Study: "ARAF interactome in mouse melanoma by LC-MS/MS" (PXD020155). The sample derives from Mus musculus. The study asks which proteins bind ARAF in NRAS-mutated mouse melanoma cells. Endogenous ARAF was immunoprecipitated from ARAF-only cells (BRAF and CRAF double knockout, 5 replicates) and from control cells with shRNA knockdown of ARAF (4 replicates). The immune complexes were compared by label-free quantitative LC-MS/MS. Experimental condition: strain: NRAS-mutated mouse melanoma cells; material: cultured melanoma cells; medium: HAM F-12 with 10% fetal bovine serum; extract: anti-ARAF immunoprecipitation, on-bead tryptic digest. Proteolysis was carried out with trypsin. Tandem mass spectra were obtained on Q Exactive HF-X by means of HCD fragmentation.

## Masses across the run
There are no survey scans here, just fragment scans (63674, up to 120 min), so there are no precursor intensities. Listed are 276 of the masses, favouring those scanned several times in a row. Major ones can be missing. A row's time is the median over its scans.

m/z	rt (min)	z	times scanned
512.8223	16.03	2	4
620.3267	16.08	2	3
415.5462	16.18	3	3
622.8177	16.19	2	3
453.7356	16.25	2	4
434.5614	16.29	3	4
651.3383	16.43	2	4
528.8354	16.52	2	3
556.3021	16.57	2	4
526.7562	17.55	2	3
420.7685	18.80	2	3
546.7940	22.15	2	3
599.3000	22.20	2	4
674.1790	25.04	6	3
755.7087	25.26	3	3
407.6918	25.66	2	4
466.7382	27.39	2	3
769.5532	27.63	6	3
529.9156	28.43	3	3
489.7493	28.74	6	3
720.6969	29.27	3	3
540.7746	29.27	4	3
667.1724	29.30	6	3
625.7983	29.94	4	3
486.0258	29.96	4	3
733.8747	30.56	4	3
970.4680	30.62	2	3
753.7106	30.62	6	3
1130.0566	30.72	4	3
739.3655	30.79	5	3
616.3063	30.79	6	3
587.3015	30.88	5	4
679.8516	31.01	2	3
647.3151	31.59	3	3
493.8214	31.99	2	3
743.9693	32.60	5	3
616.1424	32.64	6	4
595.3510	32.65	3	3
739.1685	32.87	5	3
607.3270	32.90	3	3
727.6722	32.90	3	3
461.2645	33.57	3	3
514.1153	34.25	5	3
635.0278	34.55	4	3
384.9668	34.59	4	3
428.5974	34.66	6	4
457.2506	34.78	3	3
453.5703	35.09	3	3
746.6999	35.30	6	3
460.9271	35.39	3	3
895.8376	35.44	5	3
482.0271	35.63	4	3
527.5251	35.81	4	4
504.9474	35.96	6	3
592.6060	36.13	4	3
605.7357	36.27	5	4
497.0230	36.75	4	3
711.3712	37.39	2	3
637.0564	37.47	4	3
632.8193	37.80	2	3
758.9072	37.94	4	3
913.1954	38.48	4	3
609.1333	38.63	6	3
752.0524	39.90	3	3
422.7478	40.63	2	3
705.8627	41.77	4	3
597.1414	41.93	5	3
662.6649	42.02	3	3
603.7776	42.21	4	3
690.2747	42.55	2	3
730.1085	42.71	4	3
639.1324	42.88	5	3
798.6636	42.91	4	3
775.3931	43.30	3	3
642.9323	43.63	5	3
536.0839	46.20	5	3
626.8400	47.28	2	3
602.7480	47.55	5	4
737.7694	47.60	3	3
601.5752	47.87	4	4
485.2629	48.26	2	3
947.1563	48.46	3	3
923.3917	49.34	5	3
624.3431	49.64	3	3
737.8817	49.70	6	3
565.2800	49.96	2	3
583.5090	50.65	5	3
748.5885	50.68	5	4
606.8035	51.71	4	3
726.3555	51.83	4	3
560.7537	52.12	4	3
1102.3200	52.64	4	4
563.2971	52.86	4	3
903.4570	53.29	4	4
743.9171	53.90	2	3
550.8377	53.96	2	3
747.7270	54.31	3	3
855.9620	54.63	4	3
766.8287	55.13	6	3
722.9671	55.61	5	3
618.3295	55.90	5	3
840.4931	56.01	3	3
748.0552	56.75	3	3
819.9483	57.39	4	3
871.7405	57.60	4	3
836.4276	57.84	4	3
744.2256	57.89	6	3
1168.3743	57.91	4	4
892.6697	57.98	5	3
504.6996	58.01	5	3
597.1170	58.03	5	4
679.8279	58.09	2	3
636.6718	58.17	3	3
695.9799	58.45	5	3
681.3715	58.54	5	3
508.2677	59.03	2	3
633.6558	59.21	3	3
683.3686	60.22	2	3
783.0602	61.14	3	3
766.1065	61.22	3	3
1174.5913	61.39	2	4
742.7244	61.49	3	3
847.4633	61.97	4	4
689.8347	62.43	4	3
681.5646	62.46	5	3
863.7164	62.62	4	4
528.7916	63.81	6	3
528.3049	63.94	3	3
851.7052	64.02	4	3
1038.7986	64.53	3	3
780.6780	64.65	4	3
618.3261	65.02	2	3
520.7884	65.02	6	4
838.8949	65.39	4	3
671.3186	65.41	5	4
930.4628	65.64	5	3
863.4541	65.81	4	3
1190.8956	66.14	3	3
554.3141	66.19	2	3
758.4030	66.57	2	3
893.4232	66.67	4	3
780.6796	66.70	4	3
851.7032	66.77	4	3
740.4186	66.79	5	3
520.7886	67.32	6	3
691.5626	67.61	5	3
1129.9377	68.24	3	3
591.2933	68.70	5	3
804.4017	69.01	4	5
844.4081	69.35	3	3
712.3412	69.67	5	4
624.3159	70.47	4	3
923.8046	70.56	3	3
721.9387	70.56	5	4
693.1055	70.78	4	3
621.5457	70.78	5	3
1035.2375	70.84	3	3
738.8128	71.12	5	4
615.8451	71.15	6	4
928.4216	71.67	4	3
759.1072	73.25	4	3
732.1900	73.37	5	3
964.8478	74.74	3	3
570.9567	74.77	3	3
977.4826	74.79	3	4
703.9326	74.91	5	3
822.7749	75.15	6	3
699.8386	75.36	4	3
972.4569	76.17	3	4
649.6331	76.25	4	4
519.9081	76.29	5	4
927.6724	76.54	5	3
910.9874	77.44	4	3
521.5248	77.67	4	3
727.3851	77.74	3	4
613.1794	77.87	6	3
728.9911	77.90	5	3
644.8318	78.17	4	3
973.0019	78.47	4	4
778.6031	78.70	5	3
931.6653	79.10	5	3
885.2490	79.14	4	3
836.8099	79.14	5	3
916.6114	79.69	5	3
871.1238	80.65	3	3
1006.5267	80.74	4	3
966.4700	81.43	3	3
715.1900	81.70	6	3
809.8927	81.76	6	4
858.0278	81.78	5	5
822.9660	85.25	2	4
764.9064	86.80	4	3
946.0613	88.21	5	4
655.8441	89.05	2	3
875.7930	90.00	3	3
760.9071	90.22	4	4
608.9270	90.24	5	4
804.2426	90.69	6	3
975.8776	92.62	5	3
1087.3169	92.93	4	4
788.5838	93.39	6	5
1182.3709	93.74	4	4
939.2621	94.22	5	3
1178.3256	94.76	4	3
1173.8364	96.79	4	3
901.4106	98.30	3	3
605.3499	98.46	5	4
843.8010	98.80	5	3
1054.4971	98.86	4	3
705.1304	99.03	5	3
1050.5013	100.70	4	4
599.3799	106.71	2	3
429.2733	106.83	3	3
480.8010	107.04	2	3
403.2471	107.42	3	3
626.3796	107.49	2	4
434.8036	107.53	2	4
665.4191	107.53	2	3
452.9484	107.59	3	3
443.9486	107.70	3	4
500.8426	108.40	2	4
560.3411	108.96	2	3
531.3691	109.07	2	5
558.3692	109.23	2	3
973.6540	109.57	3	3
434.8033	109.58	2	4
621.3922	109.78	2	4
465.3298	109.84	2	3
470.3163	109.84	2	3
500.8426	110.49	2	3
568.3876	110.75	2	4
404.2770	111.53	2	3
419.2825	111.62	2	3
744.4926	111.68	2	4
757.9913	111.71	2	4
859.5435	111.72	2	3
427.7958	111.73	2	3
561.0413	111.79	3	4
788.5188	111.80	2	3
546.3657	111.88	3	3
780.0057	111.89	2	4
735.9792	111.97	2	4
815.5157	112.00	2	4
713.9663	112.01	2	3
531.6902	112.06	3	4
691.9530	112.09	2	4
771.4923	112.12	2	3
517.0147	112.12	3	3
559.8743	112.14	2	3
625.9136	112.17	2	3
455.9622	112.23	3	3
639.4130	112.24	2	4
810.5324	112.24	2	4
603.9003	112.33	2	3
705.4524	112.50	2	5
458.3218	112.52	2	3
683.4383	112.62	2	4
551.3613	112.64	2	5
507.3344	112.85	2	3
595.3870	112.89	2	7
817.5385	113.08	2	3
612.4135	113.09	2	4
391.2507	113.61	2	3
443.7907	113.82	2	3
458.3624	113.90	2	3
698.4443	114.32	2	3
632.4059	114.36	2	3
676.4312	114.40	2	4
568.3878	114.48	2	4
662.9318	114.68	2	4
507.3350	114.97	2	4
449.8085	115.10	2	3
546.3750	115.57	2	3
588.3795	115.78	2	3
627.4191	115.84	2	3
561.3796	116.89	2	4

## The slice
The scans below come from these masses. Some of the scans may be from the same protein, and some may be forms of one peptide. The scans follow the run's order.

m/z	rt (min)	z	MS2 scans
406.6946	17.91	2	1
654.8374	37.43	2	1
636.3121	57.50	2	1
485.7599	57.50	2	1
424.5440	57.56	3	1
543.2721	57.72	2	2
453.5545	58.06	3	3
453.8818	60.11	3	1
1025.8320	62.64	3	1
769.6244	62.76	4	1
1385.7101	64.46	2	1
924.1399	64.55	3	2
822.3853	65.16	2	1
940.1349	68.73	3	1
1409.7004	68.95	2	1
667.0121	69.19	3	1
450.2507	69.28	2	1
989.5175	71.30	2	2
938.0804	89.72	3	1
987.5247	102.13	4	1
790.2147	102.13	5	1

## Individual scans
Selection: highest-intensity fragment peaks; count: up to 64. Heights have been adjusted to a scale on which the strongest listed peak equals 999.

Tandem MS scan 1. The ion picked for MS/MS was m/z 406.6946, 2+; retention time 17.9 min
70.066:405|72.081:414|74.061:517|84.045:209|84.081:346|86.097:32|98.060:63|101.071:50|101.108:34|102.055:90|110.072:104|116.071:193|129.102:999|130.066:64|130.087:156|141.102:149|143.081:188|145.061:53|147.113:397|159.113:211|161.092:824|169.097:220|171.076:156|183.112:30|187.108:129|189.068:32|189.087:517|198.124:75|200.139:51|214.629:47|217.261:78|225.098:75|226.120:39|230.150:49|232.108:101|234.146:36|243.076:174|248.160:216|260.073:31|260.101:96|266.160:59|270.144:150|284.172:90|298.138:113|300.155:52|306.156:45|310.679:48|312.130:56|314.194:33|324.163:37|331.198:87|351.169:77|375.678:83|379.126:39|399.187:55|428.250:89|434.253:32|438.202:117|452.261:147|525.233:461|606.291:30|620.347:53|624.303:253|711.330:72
Proposed sequence: TSVSSCTK
Conf.: 99%
Other contenders: none
Annotated peaks:
147.113	y1
248.160	y2
351.169	y3
438.202	y4
525.233	y5
624.303	y6
711.330	y7
189.087	b2
129.102	y1-18
130.087	y1-17
230.150	y2-18
606.291	y6-18
171.076	b2-18
270.144	b3-18
74.061	a1
161.092	a2
159.113	internal-SV-28
169.097	internal-SV-18
187.108	internal-SV
379.126	internal-SSCT
72.081	immonium V
84.081	immonium K-17
101.108	immonium K

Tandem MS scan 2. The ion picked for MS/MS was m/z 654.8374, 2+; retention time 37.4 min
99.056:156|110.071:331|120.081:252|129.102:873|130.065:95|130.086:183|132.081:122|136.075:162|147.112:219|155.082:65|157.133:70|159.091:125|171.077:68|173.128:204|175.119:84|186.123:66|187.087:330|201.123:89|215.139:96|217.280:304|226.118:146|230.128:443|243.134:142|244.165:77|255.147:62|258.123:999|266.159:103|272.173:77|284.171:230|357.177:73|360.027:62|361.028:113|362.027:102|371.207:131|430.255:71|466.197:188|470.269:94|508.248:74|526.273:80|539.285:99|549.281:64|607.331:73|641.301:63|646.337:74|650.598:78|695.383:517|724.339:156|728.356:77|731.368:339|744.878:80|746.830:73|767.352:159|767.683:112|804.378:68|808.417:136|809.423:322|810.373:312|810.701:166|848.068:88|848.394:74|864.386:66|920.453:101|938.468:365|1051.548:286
Proposed sequence: AWLENPQSVHK
Conf.: 99%
Other contenders: none
Annotated peaks:
147.112	y1
284.171	y2
470.269	y4
695.383	y6
809.423	y7
938.468	y8
1051.548	y9
526.273	y9^2
258.123	b2
371.207	b3
129.102	y1-18
130.086	y1-17
266.159	y2-18
920.453	y8-18
230.128	a2
215.139	internal-LE-28
226.118	internal-PQ
243.134	internal-LE
357.177	internal-LEN
110.071	immonium H
159.091	immonium W

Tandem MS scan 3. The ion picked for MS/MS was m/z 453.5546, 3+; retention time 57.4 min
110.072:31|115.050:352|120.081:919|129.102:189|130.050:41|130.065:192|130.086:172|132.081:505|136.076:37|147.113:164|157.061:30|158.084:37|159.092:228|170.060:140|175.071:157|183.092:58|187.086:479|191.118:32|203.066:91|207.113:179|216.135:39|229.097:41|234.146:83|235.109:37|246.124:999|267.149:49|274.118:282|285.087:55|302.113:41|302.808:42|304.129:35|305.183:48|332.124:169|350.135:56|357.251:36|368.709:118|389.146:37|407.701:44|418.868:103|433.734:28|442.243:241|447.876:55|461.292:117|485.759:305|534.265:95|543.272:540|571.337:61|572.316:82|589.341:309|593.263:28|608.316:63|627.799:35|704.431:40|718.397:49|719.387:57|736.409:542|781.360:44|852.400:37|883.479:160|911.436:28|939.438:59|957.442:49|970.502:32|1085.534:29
Proposed sequence: SWDSFFQRASK
Conf.: 99%
Other contenders: none
Annotated peaks:
147.113	y1
234.146	y2
305.183	y3
589.341	y5
736.409	y6
368.709	y6^2
883.479	y7
442.243	y7^2
970.502	y8
485.759	y8^2
1085.534	y9
543.272	y9^2
274.118	b2
389.146	b3
129.102	y1-18
130.086	y1-17
216.135	y2-18
571.337	y5-18
572.316	y5-17
718.397	y6-18
719.387	y6-17
433.734	y7-17^2
534.265	y9-18^2
627.799	y10-17^2
246.124	a2
447.876	precursor-17^3
175.071	internal-DS-28
203.066	internal-DS
207.113	internal-SF-28
235.109	internal-SF
302.113	internal-WD
332.124	internal-DSF-18
350.135	internal-DSF
120.081	immonium F
159.092	immonium W

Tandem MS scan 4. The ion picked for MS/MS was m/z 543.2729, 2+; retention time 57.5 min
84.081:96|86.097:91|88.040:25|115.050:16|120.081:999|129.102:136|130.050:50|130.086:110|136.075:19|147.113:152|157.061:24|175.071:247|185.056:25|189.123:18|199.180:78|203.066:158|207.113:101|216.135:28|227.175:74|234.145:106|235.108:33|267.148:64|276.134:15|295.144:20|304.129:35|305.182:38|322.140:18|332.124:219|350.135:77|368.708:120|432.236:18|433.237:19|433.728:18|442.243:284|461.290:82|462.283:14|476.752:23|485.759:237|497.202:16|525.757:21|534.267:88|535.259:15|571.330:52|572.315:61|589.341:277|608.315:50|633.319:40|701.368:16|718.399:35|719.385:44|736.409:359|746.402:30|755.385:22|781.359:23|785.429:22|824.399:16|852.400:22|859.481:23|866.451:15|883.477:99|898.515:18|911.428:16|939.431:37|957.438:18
Against scan 3, the neutral mass is about 273.11 Da lighter. The peaks in common include that scan's y2, y3, y5, y6, y6^2, y7, y7^2 and y8^2.
Proposed sequence: DSFFQRASK
Conf.: 99%
Other contenders: none
Annotated peaks:
147.113	y1
234.145	y2
305.182	y3
589.341	y5
736.409	y6
368.708	y6^2
883.477	y7
442.243	y7^2
485.759	y8^2
203.066	b2
350.135	b3
497.202	b4
781.359	b6
852.400	b7
939.431	b8
129.102	y1-18
130.086	y1-17
216.135	y2-18
571.330	y5-18
572.315	y5-17
718.399	y6-18
719.385	y6-17
866.451	y7-17
433.237	y7-18^2
433.728	y7-17^2
476.752	y8-18^2
185.056	b2-18
332.124	b3-18
88.040	a1
175.071	a2
322.140	a3
824.399	a7
534.267	precursor-18^2
207.113	internal-SF-28
235.108	internal-SF
267.148	internal-FF-28
276.134	internal-FQ
295.144	internal-FF
432.236	internal-FQR
84.081	immonium K-17
120.081	immonium F

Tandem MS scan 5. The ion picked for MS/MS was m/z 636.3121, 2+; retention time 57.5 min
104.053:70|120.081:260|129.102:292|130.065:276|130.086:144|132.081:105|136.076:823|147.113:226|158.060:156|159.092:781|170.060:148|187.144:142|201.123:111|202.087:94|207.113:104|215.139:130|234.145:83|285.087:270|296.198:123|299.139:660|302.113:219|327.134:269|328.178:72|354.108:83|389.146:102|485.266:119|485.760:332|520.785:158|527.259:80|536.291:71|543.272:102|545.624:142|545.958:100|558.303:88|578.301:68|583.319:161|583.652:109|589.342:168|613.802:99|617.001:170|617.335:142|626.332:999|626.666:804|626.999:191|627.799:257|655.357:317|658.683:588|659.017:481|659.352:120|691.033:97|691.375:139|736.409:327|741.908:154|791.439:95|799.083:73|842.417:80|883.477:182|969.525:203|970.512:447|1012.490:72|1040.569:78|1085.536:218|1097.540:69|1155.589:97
Compared with scan 3, this peptide measures about 87.03 Da lighter. Shared peaks include that scan's y2, y5, y6, y7, y8, y8^2, y9 and y9^2. Shifted by that mass: that scan's b3 to 302.113 (b2 here).
Proposed sequence: WDSFFQRASK
Conf.: 99%
Other contenders: none
Annotated peaks:
147.113	y1
234.145	y2
589.342	y5
736.409	y6
883.477	y7
970.512	y8
485.760	y8^2
1085.536	y9
543.272	y9^2
302.113	b2
389.146	b3
129.102	y1-18
130.086	y1-17
627.799	precursor-17^2
120.081	immonium F
159.092	immonium W

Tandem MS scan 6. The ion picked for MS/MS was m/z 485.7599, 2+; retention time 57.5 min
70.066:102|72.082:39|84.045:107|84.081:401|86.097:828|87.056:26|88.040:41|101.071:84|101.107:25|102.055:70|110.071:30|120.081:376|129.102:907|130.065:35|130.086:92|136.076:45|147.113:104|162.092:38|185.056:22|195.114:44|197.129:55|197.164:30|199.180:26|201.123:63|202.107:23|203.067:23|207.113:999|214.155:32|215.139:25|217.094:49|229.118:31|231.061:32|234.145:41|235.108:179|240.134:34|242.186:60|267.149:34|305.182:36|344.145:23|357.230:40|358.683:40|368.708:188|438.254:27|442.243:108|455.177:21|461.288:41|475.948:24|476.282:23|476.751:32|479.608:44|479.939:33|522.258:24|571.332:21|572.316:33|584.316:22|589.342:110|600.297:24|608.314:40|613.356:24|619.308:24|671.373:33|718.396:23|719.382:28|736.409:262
Compared with scan 4, this peptide measures about 115.03 Da lighter. Recurring here: that scan's y1, y2, y3, y5, y6, y6^2 and y7^2. Moved by the same mass: scan 4's b3 to 235.108 (b2 here).
Proposed sequence: SFFQRASK
Conf.: 99%
Other contenders: none
Annotated peaks:
147.113	y1
234.145	y2
305.182	y3
461.288	y4
589.342	y5
736.409	y6
368.708	y6^2
442.243	y7^2
235.108	b2
129.102	y1-18
130.086	y1-17
571.332	y5-18
572.316	y5-17
718.396	y6-18
719.382	y6-17
207.113	a2
476.751	precursor-18^2
84.045	immonium Q-17
84.081	immonium K-17
101.071	immonium Q
101.107	immonium K
120.081	immonium F

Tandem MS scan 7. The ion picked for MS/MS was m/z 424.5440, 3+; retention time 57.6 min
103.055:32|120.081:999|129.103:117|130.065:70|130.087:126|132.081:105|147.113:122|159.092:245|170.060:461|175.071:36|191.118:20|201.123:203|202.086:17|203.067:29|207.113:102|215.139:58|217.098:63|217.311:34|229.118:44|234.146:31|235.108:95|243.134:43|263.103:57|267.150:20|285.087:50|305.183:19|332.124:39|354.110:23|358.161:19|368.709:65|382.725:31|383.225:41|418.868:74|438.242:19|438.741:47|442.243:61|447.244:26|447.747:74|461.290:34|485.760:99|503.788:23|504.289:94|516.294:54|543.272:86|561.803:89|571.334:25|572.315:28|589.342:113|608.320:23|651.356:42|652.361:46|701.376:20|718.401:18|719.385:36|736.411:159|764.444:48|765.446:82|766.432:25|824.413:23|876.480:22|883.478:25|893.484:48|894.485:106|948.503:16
Same neutral mass as scan 5, in a different charge state and at about the same time. The peaks in common include scan 5's y1, y2, y5, y6, y7, y8^2 and y9^2.
Proposed sequence: WDSFFQRASK
Conf.: 99%
Other contenders: none
Annotated peaks:
147.113	y1
234.146	y2
305.183	y3
589.342	y5
736.411	y6
368.709	y6^2
883.478	y7
442.243	y7^2
485.760	y8^2
543.272	y9^2
129.103	y1-18
130.087	y1-17
571.334	y5-18
572.315	y5-17
718.401	y6-18
719.385	y6-17
418.868	precursor-17^3
175.071	internal-DS-28
203.067	internal-DS
207.113	internal-SF-28
217.098	internal-SF-18
235.108	internal-SF
120.081	immonium F
159.092	immonium W

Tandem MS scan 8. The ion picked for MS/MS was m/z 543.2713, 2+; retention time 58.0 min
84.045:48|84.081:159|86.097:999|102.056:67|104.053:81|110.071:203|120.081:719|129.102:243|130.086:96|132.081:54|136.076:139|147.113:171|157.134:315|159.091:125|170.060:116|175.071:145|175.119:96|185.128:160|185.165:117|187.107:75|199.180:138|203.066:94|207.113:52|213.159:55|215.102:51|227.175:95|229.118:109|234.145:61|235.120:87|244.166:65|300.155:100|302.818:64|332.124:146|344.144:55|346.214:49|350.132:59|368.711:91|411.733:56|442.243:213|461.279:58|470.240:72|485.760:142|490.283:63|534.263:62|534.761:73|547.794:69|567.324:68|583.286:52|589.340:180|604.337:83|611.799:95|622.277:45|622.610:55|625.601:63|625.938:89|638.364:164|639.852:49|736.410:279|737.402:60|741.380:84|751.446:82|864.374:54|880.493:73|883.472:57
Same precursor as scan 4 and at about the same time. Recurring here: scan 4's y1, y2, y5, y6, y6^2, y7, y7^2 and y8^2.
Proposed sequence: DSFFQRASK
Conf.: 99%
Other contenders: none
Annotated peaks:
147.113	y1
234.145	y2
461.279	y4
589.340	y5
736.410	y6
368.711	y6^2
883.472	y7
442.243	y7^2
485.760	y8^2
203.066	b2
350.132	b3
129.102	y1-18
130.086	y1-17
332.124	b3-18
175.071	a2
534.263	precursor-18^2
534.761	precursor-17^2
84.045	immonium Q-17
84.081	immonium K-17
120.081	immonium F

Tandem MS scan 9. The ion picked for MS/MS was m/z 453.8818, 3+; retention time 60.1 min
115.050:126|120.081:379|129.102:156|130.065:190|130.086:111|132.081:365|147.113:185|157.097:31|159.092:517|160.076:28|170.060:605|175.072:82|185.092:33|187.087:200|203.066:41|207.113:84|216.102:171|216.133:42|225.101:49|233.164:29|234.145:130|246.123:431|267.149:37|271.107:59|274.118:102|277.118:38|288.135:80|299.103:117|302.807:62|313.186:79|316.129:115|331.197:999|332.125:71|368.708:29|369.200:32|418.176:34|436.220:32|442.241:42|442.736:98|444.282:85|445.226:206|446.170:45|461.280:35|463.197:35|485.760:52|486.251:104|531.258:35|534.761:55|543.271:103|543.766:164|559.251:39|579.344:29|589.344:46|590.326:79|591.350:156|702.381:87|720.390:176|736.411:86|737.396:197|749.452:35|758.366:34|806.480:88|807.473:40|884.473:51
Relative to scan 3, the neutral mass is about 0.98 Da heavier. The peaks in common include scan 3's b2, y1 and y2. Moved by the same mass, divided by the ion's charge: that scan's y5 to 590.326, y6 to 737.396, y6^2 to 369.200, y7 to 884.473, y7^2 to 442.736.
Proposed sequence: SWDSFFQ(+0.98)RASK
Conf.: 95%
Other contenders: none
Annotated peaks:
147.113	y1
234.145	y2
461.280	y4
590.326	y5
737.396	y6
369.200	y6^2
884.473	y7
442.736	y7^2
486.251	y8^2
543.766	y9^2
274.118	b2
129.102	y1-18
130.086	y1-17
216.133	y2-18
534.761	y9-18^2
246.123	a2
120.081	immonium F
159.092	immonium W

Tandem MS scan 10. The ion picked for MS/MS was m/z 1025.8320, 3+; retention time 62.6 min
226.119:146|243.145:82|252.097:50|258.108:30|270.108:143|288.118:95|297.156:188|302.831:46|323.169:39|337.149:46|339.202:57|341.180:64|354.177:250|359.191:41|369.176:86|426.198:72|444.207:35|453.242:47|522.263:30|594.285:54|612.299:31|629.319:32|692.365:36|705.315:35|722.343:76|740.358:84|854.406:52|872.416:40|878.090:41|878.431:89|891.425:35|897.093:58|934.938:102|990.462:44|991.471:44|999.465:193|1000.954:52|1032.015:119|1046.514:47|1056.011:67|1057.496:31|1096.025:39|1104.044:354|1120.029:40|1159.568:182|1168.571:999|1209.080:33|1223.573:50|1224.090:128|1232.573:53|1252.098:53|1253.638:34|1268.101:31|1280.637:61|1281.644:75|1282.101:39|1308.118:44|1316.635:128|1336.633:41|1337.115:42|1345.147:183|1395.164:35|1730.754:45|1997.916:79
Proposed sequence: EASVGPAQPQLPAVLQESRTSVSSC(+305.07)TK
Conf.: 35%
Other contenders: something unlisted (65%)
Annotated peaks:
1730.754	y13
1997.916	y16
999.465	y16^2
1056.011	y17^2
1120.029	y18^2
1168.571	y19^2
1232.573	y20^2
1268.101	y21^2
1316.635	y22^2
1345.147	y23^2
288.118	b3
444.207	b5
612.299	b7
740.358	b8
990.462	y16-18^2
1159.568	y19-18^2
1223.573	y20-18^2
1224.090	y20-17^2
1308.118	y22-17^2
1336.633	y23-17^2
270.108	b3-18
369.176	b4-18
426.198	b5-18
594.285	b7-18
722.343	b8-18
226.119	internal-QP
258.108	internal-QE
297.156	internal-PAQ
339.202	internal-PQL
341.180	internal-SVGP
354.177	internal-QPQ
522.263	internal-PAQPQ

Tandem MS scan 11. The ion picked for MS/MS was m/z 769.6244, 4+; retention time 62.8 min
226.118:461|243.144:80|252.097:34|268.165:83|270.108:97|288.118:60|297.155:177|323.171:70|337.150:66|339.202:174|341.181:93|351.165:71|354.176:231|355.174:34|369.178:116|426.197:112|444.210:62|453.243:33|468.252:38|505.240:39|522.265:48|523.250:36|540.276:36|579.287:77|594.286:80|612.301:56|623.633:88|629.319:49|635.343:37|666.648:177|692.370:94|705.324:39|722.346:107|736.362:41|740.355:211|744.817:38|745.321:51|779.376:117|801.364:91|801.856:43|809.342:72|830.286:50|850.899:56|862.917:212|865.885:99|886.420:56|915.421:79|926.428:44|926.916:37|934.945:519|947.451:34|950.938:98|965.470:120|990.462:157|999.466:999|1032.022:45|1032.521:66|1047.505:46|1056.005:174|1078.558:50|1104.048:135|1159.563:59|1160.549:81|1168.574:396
Proposed sequence: EASVGPAQPQLPAVLQESRTSVSSC(+305.07)TK
Conf.: 25%
Other contenders: something unlisted (75%)
Annotated peaks:
745.321	y11^2
809.342	y12^2
865.885	y13^2
915.421	y14^2
950.938	y15^2
999.466	y16^2
666.648	y16^3
1056.005	y17^2
1168.574	y19^2
779.376	y19^3
288.118	b3
444.210	b5
612.301	b7
740.355	b8
965.470	b10
1078.558	b11
990.462	y16-18^2
1047.505	y17-17^2
1159.563	y19-18^2
270.108	b3-18
369.178	b4-18
426.197	b5-18
523.250	b6-18
594.286	b7-18
722.346	b8-18
947.451	b10-18
226.118	internal-QP
268.165	internal-PAV
297.155	internal-PAQ
339.202	internal-PQL
341.181	internal-SVGP
354.176	internal-QPQ
522.265	internal-PAQPQ

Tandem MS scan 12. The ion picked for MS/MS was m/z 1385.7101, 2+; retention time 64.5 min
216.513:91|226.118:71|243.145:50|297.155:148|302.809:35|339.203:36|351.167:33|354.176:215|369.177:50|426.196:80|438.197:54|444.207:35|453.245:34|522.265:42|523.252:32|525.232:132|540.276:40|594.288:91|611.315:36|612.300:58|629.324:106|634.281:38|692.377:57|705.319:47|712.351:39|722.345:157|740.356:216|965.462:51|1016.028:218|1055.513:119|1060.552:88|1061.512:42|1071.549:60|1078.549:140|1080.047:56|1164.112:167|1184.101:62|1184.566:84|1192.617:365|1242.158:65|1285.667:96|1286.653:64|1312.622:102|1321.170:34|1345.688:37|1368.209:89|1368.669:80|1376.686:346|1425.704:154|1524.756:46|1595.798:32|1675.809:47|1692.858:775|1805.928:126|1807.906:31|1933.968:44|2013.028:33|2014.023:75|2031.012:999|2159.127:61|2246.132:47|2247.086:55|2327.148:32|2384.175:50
Relative to scan 1, the neutral mass is about 1958.03 Da heavier. The peaks in common include scan 1's y3, y4 and y5.
Proposed sequence: EASVGPAQPQLPAVLQESRTSVSSCTK
Conf.: 99%
Other contenders: none
Annotated peaks:
351.167	y3
438.197	y4
525.232	y5
1055.513	y10
1184.566	y11
1312.622	y12
1425.704	y13
1524.756	y14
1595.798	y15
1692.858	y16
1805.928	y17
1933.968	y18
1016.028	y19^2
2159.127	y20
1080.047	y20^2
1164.112	y22^2
1192.617	y23^2
1242.158	y24^2
1285.667	y25^2
1321.170	y26^2
444.207	b5
612.300	b7
740.356	b8
965.462	b10
1078.549	b11
1345.688	b14
1675.809	y16-17
2013.028	y19-18
2014.023	y19-17
1071.549	y20-17^2
1184.101	y23-17^2
369.177	b4-18
426.196	b5-18
523.252	b6-18
594.288	b7-18
722.345	b8-18
1060.552	b11-18
1061.512	b11-17
1376.686	precursor-18^2
226.118	internal-QP
297.155	internal-PAQ
339.203	internal-PQL
354.176	internal-QPQ
522.265	internal-PAQPQ

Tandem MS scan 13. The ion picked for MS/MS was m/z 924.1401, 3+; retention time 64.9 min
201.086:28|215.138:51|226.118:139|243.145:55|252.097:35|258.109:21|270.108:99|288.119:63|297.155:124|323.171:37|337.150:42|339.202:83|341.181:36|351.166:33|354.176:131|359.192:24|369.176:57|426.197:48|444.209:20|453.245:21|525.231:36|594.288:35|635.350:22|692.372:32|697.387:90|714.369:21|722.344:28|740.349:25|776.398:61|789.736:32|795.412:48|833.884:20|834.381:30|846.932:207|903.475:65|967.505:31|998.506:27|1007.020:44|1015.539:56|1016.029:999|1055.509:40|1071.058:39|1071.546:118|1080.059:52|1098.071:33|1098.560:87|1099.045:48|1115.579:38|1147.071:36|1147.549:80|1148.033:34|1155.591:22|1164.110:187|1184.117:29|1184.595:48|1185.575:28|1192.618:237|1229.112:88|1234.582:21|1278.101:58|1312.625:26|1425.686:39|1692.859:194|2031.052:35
Same neutral mass as scan 12, in a different charge state and at about the same time. The peaks in common include scan 12's y10, y12, y13, y16, y19^2, y20^2, y22^2 and y23^2.
Proposed sequence: EASVGPAQPQLPAVLQESRTSVSSCTK
Conf.: 99%
Other contenders: none
Annotated peaks:
351.166	y3
525.231	y5
1055.509	y10
1312.625	y12
1425.686	y13
1692.859	y16
846.932	y16^2
903.475	y17^2
967.505	y18^2
2031.052	y19
1016.029	y19^2
1080.059	y20^2
1115.579	y21^2
1164.110	y22^2
1192.618	y23^2
201.086	b2
288.119	b3
444.209	b5
1007.020	y19-18^2
1071.058	y20-18^2
1071.546	y20-17^2
1155.591	y22-17^2
270.108	b3-18
369.176	b4-18
426.197	b5-18
594.288	b7-18
722.344	b8-18
226.118	internal-QP
258.109	internal-QE
297.155	internal-PAQ
339.202	internal-PQL
341.181	internal-SVGP
354.176	internal-QPQ
635.350	internal-PAQPQL

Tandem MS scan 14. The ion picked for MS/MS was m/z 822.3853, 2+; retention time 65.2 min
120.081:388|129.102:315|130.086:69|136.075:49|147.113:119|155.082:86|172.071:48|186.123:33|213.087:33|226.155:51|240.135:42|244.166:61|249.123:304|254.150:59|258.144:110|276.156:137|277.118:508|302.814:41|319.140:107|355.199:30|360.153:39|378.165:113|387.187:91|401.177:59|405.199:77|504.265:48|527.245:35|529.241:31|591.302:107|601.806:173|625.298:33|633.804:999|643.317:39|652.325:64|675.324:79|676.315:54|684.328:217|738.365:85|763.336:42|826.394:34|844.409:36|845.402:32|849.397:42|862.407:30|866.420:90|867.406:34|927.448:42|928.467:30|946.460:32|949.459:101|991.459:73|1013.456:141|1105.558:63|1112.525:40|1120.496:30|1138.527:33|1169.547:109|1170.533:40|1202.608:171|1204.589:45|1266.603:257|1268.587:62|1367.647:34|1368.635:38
Proposed sequence: FETPGVM(+15.99)QFSVEEK
Conf.: 99%
Other contenders: none
Annotated peaks:
147.113	y1
276.156	y2
405.199	y3
504.265	y4
591.302	y5
738.365	y6
866.420	y7
1013.456	y8
1112.525	y9
1169.547	y10
1266.603	y11
633.804	y11^2
1367.647	y12
684.328	y12^2
277.118	b2
378.165	b3
129.102	y1-18
130.086	y1-17
258.144	y2-18
387.187	y3-18
849.397	y7-17
949.459	y8-64
1202.608	y11-64
601.806	y11-64^2
625.298	y11-17^2
652.325	y12-64^2
675.324	y12-18^2
360.153	b3-18
249.123	a2
155.082	internal-PG
254.150	internal-PGV
355.199	internal-TPGV
529.241	internal-PGVM(+15.99)Q
676.315	internal-PGVM(+15.99)QF
120.081	immonium F

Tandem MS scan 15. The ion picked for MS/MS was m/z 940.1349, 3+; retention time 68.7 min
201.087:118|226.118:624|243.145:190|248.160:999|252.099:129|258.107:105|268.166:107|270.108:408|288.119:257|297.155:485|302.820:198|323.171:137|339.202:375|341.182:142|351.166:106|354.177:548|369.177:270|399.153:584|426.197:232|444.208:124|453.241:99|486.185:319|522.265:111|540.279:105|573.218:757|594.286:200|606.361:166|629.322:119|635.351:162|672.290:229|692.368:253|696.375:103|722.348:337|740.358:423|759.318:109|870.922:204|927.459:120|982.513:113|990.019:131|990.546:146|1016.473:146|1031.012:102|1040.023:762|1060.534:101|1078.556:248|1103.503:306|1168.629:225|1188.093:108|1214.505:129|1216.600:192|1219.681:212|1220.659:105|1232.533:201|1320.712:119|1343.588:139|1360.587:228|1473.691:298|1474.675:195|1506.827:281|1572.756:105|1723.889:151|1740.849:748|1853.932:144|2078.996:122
Compared with scan 12, this peptide measures about 47.98 Da heavier. Recurring here: scan 12's b5, b8 and b11. Moved by the same mass: scan 12's y3 to 399.153, y4 to 486.185, y5 to 573.218, y10 to 1103.503, y11 to 1232.533.
Proposed sequence: EASVGPAQPQLPAVLQESRTSVSSC(+47.98)TK
Conf.: 90%
Other contenders: none
Annotated peaks:
248.160	y2
399.153	y3
486.185	y4
573.218	y5
672.290	y6
759.318	y7
1016.473	y9
1103.503	y10
1232.533	y11
1360.587	y12
1473.691	y13
1572.756	y14
1740.849	y16
870.922	y16^2
1853.932	y17
927.459	y17^2
1040.023	y19^2
1188.093	y22^2
1216.600	y23^2
201.087	b2
288.119	b3
444.208	b5
740.358	b8
1078.556	b11
1343.588	y12-17
1031.012	y19-18^2
270.108	b3-18
369.177	b4-18
426.197	b5-18
594.286	b7-18
722.348	b8-18
1060.534	b11-18
226.118	internal-QP
258.107	internal-QE
268.166	internal-PAV
297.155	internal-PAQ
339.202	internal-PQL
341.182	internal-SVGP
354.177	internal-QPQ
522.265	internal-PAQPQ
606.361	internal-PQLPAV
635.351	internal-PAQPQL

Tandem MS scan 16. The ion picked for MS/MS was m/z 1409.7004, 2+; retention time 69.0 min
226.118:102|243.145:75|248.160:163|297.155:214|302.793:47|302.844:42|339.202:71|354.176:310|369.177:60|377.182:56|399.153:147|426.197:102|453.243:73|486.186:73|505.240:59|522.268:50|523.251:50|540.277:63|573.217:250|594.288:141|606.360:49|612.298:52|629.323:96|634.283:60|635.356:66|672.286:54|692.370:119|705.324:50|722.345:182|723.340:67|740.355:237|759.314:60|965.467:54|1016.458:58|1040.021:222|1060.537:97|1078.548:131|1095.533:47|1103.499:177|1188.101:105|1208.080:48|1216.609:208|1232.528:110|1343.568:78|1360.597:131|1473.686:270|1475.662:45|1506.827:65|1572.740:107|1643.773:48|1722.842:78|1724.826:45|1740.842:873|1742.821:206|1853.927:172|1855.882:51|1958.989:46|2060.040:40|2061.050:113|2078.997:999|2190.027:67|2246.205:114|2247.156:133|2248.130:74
The same neutral mass as scan 15, at another charge and at about the same time. Recurring here: that scan's y12, y13, y14, y16, y17, y19^2, y22^2 and y23^2.
Proposed sequence: EASVGPAQPQLPAVLQESRTSVSSC(+47.98)TK
Conf.: 90%
Other contenders: none
Annotated peaks:
248.160	y2
399.153	y3
486.186	y4
573.217	y5
672.286	y6
759.314	y7
1016.458	y9
1103.499	y10
1232.528	y11
1360.597	y12
1473.686	y13
1572.740	y14
1643.773	y15
1740.842	y16
1853.927	y17
1040.021	y19^2
1188.101	y22^2
1216.609	y23^2
612.298	b7
740.355	b8
965.467	b10
1078.548	b11
1343.568	y12-17
1722.842	y16-18
1095.533	y20-17^2
1208.080	y23-17^2
369.177	b4-18
426.197	b5-18
523.251	b6-18
594.288	b7-18
722.345	b8-18
1060.537	b11-18
226.118	internal-QP
297.155	internal-PAQ
339.202	internal-PQL
354.176	internal-QPQ
522.268	internal-PAQPQ
606.360	internal-PQLPAV

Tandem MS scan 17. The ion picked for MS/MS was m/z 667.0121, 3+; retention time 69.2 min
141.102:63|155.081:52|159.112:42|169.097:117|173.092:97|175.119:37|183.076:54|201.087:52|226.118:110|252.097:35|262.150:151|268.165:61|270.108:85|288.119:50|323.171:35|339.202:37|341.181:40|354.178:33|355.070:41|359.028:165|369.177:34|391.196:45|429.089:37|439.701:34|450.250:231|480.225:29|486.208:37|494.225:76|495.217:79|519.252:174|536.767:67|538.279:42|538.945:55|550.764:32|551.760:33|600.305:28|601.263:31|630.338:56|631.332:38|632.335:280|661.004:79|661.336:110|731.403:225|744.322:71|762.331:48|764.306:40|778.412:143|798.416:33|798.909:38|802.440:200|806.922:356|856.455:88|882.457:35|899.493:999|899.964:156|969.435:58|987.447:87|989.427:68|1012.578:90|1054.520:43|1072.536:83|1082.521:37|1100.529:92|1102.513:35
Proposed sequence: no confident match

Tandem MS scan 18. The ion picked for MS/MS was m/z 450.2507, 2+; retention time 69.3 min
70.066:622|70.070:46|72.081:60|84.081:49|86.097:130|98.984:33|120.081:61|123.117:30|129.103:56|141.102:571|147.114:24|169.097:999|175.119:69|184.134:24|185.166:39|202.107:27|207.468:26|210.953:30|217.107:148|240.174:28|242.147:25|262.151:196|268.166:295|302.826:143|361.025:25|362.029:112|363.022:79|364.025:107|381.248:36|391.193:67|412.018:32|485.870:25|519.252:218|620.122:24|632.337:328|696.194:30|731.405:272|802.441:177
Proposed sequence: PAVLQESR
Conf.: 99%
Other contenders: none
Annotated peaks:
175.119	y1
262.151	y2
391.193	y3
519.252	y4
632.337	y5
731.405	y6
802.441	y7
169.097	b2
268.166	b3
381.248	b4
141.102	a2
240.174	a3
70.066	immonium P
72.081	immonium V
86.097	immonium L/I

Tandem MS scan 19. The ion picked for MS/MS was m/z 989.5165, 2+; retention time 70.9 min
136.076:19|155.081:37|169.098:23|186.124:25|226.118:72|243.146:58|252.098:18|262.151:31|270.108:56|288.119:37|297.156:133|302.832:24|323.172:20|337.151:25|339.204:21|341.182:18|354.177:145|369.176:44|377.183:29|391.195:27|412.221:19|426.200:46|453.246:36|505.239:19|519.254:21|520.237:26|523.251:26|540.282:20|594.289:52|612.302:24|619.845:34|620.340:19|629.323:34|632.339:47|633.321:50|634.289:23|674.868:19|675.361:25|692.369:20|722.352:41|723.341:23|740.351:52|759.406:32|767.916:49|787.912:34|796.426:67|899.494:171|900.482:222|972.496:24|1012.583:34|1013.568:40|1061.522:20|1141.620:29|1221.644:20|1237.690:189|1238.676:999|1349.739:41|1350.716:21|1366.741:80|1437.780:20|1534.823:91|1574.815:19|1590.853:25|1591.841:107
Relative to scan 13, the neutral mass is about 792.38 Da lighter. Shared peaks include scan 13's b3. Moved by the same mass, divided by the ion's charge: that scan's y19 to 1238.676 (y11 here), y19^2 to 619.845 (y11^2 here), y22^2 to 767.916 (y14^2 here), y23^2 to 796.426 (y15^2 here).
Proposed sequence: EASVGPAQPQ(+0.98)LPAVLQESR
Conf.: 50%
Other contenders: EASVGPAQPQLPAVLQ(+0.98)ESR (45%)
Annotated peaks for the first candidate:
262.151	y2
391.195	y3
519.254	y4
632.339	y5
899.494	y8
1012.583	y9
1141.620	y10
1238.676	y11
619.845	y11^2
1366.741	y12
1437.780	y13
1534.823	y14
767.916	y14^2
1591.841	y15
796.426	y15^2
288.119	b3
612.302	b7
740.351	b8
1221.644	y11-17
674.868	y12-18^2
675.361	y12-17^2
759.406	y14-17^2
1574.815	y15-17
787.912	y15-17^2
270.108	b3-18
369.176	b4-18
426.200	b5-18
523.251	b6-18
594.289	b7-18
722.352	b8-18
723.341	b8-17
1061.522	b11-18
155.081	internal-GP
169.098	internal-PA
226.118	internal-QP
297.156	internal-PAQ
341.182	internal-SVGP
354.177	internal-GPAQ

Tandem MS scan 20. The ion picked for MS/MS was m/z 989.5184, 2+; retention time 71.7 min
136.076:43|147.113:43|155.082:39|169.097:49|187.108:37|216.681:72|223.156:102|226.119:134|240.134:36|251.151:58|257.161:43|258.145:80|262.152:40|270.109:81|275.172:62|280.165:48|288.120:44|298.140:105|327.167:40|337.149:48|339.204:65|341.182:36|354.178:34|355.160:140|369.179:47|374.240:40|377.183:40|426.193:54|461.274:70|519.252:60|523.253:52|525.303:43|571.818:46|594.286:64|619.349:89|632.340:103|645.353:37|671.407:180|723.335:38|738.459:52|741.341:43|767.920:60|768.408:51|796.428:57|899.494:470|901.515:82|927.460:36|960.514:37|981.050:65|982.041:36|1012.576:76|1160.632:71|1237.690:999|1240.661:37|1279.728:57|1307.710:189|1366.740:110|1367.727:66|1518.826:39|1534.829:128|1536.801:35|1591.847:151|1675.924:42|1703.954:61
Compared with scan 13, the neutral mass is about 792.38 Da lighter. Shared peaks include that scan's b3. Moved by the same mass, divided by the ion's charge: scan 13's y22^2 to 767.920 (y14^2 here), y23^2 to 796.428 (y15^2 here).
Proposed sequence: EASVGPAQ(+0.98)PQLPAVLQESR
Conf.: 99%
Other contenders: none
Annotated peaks:
262.152	y2
519.252	y4
632.340	y5
899.494	y8
1012.576	y9
1237.690	y11
619.349	y11^2
1366.740	y12
1534.829	y14
767.920	y14^2
1591.847	y15
796.428	y15^2
288.120	b3
741.341	b8
270.109	b3-18
369.179	b4-18
426.193	b5-18
523.253	b6-18
594.286	b7-18
723.335	b8-18
155.082	internal-GP
169.097	internal-PA
187.108	internal-SV
226.119	internal-PQ
240.134	internal-ASV-18
258.145	internal-ASV
298.140	internal-PAQ(+0.98)
339.204	internal-PQL
341.182	internal-SVGP
355.160	internal-Q(+0.98)PQ

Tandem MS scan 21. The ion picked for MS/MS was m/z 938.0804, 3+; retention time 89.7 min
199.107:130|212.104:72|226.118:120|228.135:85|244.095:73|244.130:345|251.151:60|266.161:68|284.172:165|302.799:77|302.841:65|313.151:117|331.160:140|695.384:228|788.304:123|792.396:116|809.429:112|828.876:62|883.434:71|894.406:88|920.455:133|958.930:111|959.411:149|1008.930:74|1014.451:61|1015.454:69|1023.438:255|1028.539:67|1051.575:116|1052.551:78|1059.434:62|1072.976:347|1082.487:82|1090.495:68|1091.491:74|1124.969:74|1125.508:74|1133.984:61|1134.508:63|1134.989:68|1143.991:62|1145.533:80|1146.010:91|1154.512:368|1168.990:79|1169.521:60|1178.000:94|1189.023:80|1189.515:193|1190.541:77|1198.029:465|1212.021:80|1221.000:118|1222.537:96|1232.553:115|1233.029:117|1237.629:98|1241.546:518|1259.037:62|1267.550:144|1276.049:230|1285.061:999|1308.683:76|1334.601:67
Proposed sequence: no reliable match

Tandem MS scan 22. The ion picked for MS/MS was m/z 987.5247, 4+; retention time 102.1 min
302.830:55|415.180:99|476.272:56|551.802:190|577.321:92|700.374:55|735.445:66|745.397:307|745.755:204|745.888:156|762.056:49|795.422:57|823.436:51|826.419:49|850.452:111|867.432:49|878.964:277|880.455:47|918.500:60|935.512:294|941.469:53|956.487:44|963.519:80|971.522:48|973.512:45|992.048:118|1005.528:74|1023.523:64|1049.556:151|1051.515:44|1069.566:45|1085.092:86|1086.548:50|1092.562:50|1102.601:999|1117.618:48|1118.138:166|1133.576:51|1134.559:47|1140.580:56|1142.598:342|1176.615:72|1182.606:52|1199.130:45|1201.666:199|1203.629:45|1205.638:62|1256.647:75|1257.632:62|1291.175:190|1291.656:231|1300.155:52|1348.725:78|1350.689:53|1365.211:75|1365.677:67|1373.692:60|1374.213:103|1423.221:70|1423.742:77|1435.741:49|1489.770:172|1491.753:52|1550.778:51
Proposed sequence: AYQIRGHHVAQLDPLGILDADLDSFVPSDLITTIDK
Conf.: 90%
Other contenders: none
Annotated peaks:
476.272	y4
577.321	y5
918.500	y8
1005.528	y9
1102.601	y10
551.802	y10^2
1201.666	y11
1348.725	y12
1435.741	y13
1550.778	y14
826.419	b7
1133.576	b10
1489.770	b13
745.397	b13^2
850.452	b15^2
878.964	b16^2
935.512	b17^2
992.048	b18^2
1049.556	b19^2
1085.092	b20^2
1142.598	b21^2
762.056	b21^3
1199.130	b22^2
1256.647	b23^2
1300.155	b24^2
1373.692	b25^2
1423.221	b26^2
1086.548	b30^3
823.436	y15-18^2
1291.175	b24-18^2
1291.656	b24-17^2
1365.211	b25-17^2
415.180	internal-LDAD

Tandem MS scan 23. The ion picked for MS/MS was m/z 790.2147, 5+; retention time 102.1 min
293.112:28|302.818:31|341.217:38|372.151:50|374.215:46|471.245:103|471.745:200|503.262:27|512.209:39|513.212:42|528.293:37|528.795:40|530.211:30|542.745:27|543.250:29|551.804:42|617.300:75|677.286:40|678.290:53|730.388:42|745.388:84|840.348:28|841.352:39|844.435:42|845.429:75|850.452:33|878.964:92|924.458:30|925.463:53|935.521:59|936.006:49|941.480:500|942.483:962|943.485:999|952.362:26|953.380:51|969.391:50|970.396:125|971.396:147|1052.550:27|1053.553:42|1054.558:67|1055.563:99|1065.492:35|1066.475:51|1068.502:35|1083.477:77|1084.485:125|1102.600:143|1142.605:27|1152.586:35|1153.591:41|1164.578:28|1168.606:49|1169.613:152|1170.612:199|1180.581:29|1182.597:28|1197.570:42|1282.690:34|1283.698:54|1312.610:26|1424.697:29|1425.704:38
Same neutral mass as scan 22, in a different charge state and at about the same time. Recurring here: that scan's b13^2, b15^2, b16^2, b17^2, b21^2, y10 and y10^2.
Proposed sequence: AYQIRGHHVAQLDPLGILDADLDSFVPSDLITTIDK
Conf.: 60%
Other contenders: something unlisted (40%)
Annotated peaks:
1102.600	y10
551.804	y10^2
925.463	y17^2
745.388	b13^2
850.452	b15^2
878.964	b16^2
935.521	b17^2
1142.605	b21^2

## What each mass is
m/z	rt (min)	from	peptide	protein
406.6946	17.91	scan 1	TSVSSCTK	Ogdhl
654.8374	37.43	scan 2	AWLENPQSVHK	Ogdhl
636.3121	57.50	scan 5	WDSFFQRASK	Ogdhl
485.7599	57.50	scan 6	SFFQRASK	Ogdhl
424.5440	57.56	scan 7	WDSFFQRASK	Ogdhl
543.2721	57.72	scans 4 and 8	DSFFQRASK	Ogdhl
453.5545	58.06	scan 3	SWDSFFQRASK	Ogdhl
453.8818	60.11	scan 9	SWDSFFQ(+0.98)RASK	Ogdhl
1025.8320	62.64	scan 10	EASVGPAQPQLPAVLQESRTSVSSC(+305.07)TK (only a guess)	Ogdhl, if the peptide is right
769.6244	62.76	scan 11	EASVGPAQPQLPAVLQESRTSVSSC(+305.07)TK (only a guess)	Ogdhl, if the peptide is right
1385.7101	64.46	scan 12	EASVGPAQPQLPAVLQESRTSVSSCTK	Ogdhl
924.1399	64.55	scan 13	EASVGPAQPQLPAVLQESRTSVSSCTK	Ogdhl
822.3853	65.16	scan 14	FETPGVM(+15.99)QFSVEEK	Ogdhl
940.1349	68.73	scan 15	EASVGPAQPQLPAVLQESRTSVSSC(+47.98)TK	Ogdhl
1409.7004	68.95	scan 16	EASVGPAQPQLPAVLQESRTSVSSC(+47.98)TK	Ogdhl
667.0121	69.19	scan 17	unassigned	-
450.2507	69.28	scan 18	PAVLQESR	Ogdhl
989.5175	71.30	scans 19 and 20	EASVGPAQ(+0.98)PQLPAVLQESR	Ogdhl
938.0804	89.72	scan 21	unassigned	-
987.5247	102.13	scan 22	AYQIRGHHVAQLDPLGILDADLDSFVPSDLITTIDK	Ogdhl
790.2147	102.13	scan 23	AYQIRGHHVAQLDPLGILDADLDSFVPSDLITTIDK (uncertain)	Ogdhl, if the peptide is right

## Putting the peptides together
- Scans 1, 2, 3, 4, 5, 6, 7, 8, 9, 12, 13, 14, 15, 16, 18, 19, 20 and 22: 11 peptides of 2-oxoglutarate dehydrogenase-like, mitochondrial (Ogdhl, E9Q7L0). These scans cover residues 58-106, 123-158 and 244-257 of its 1029 residues. Scans 10, 11 and 23 may belong here too.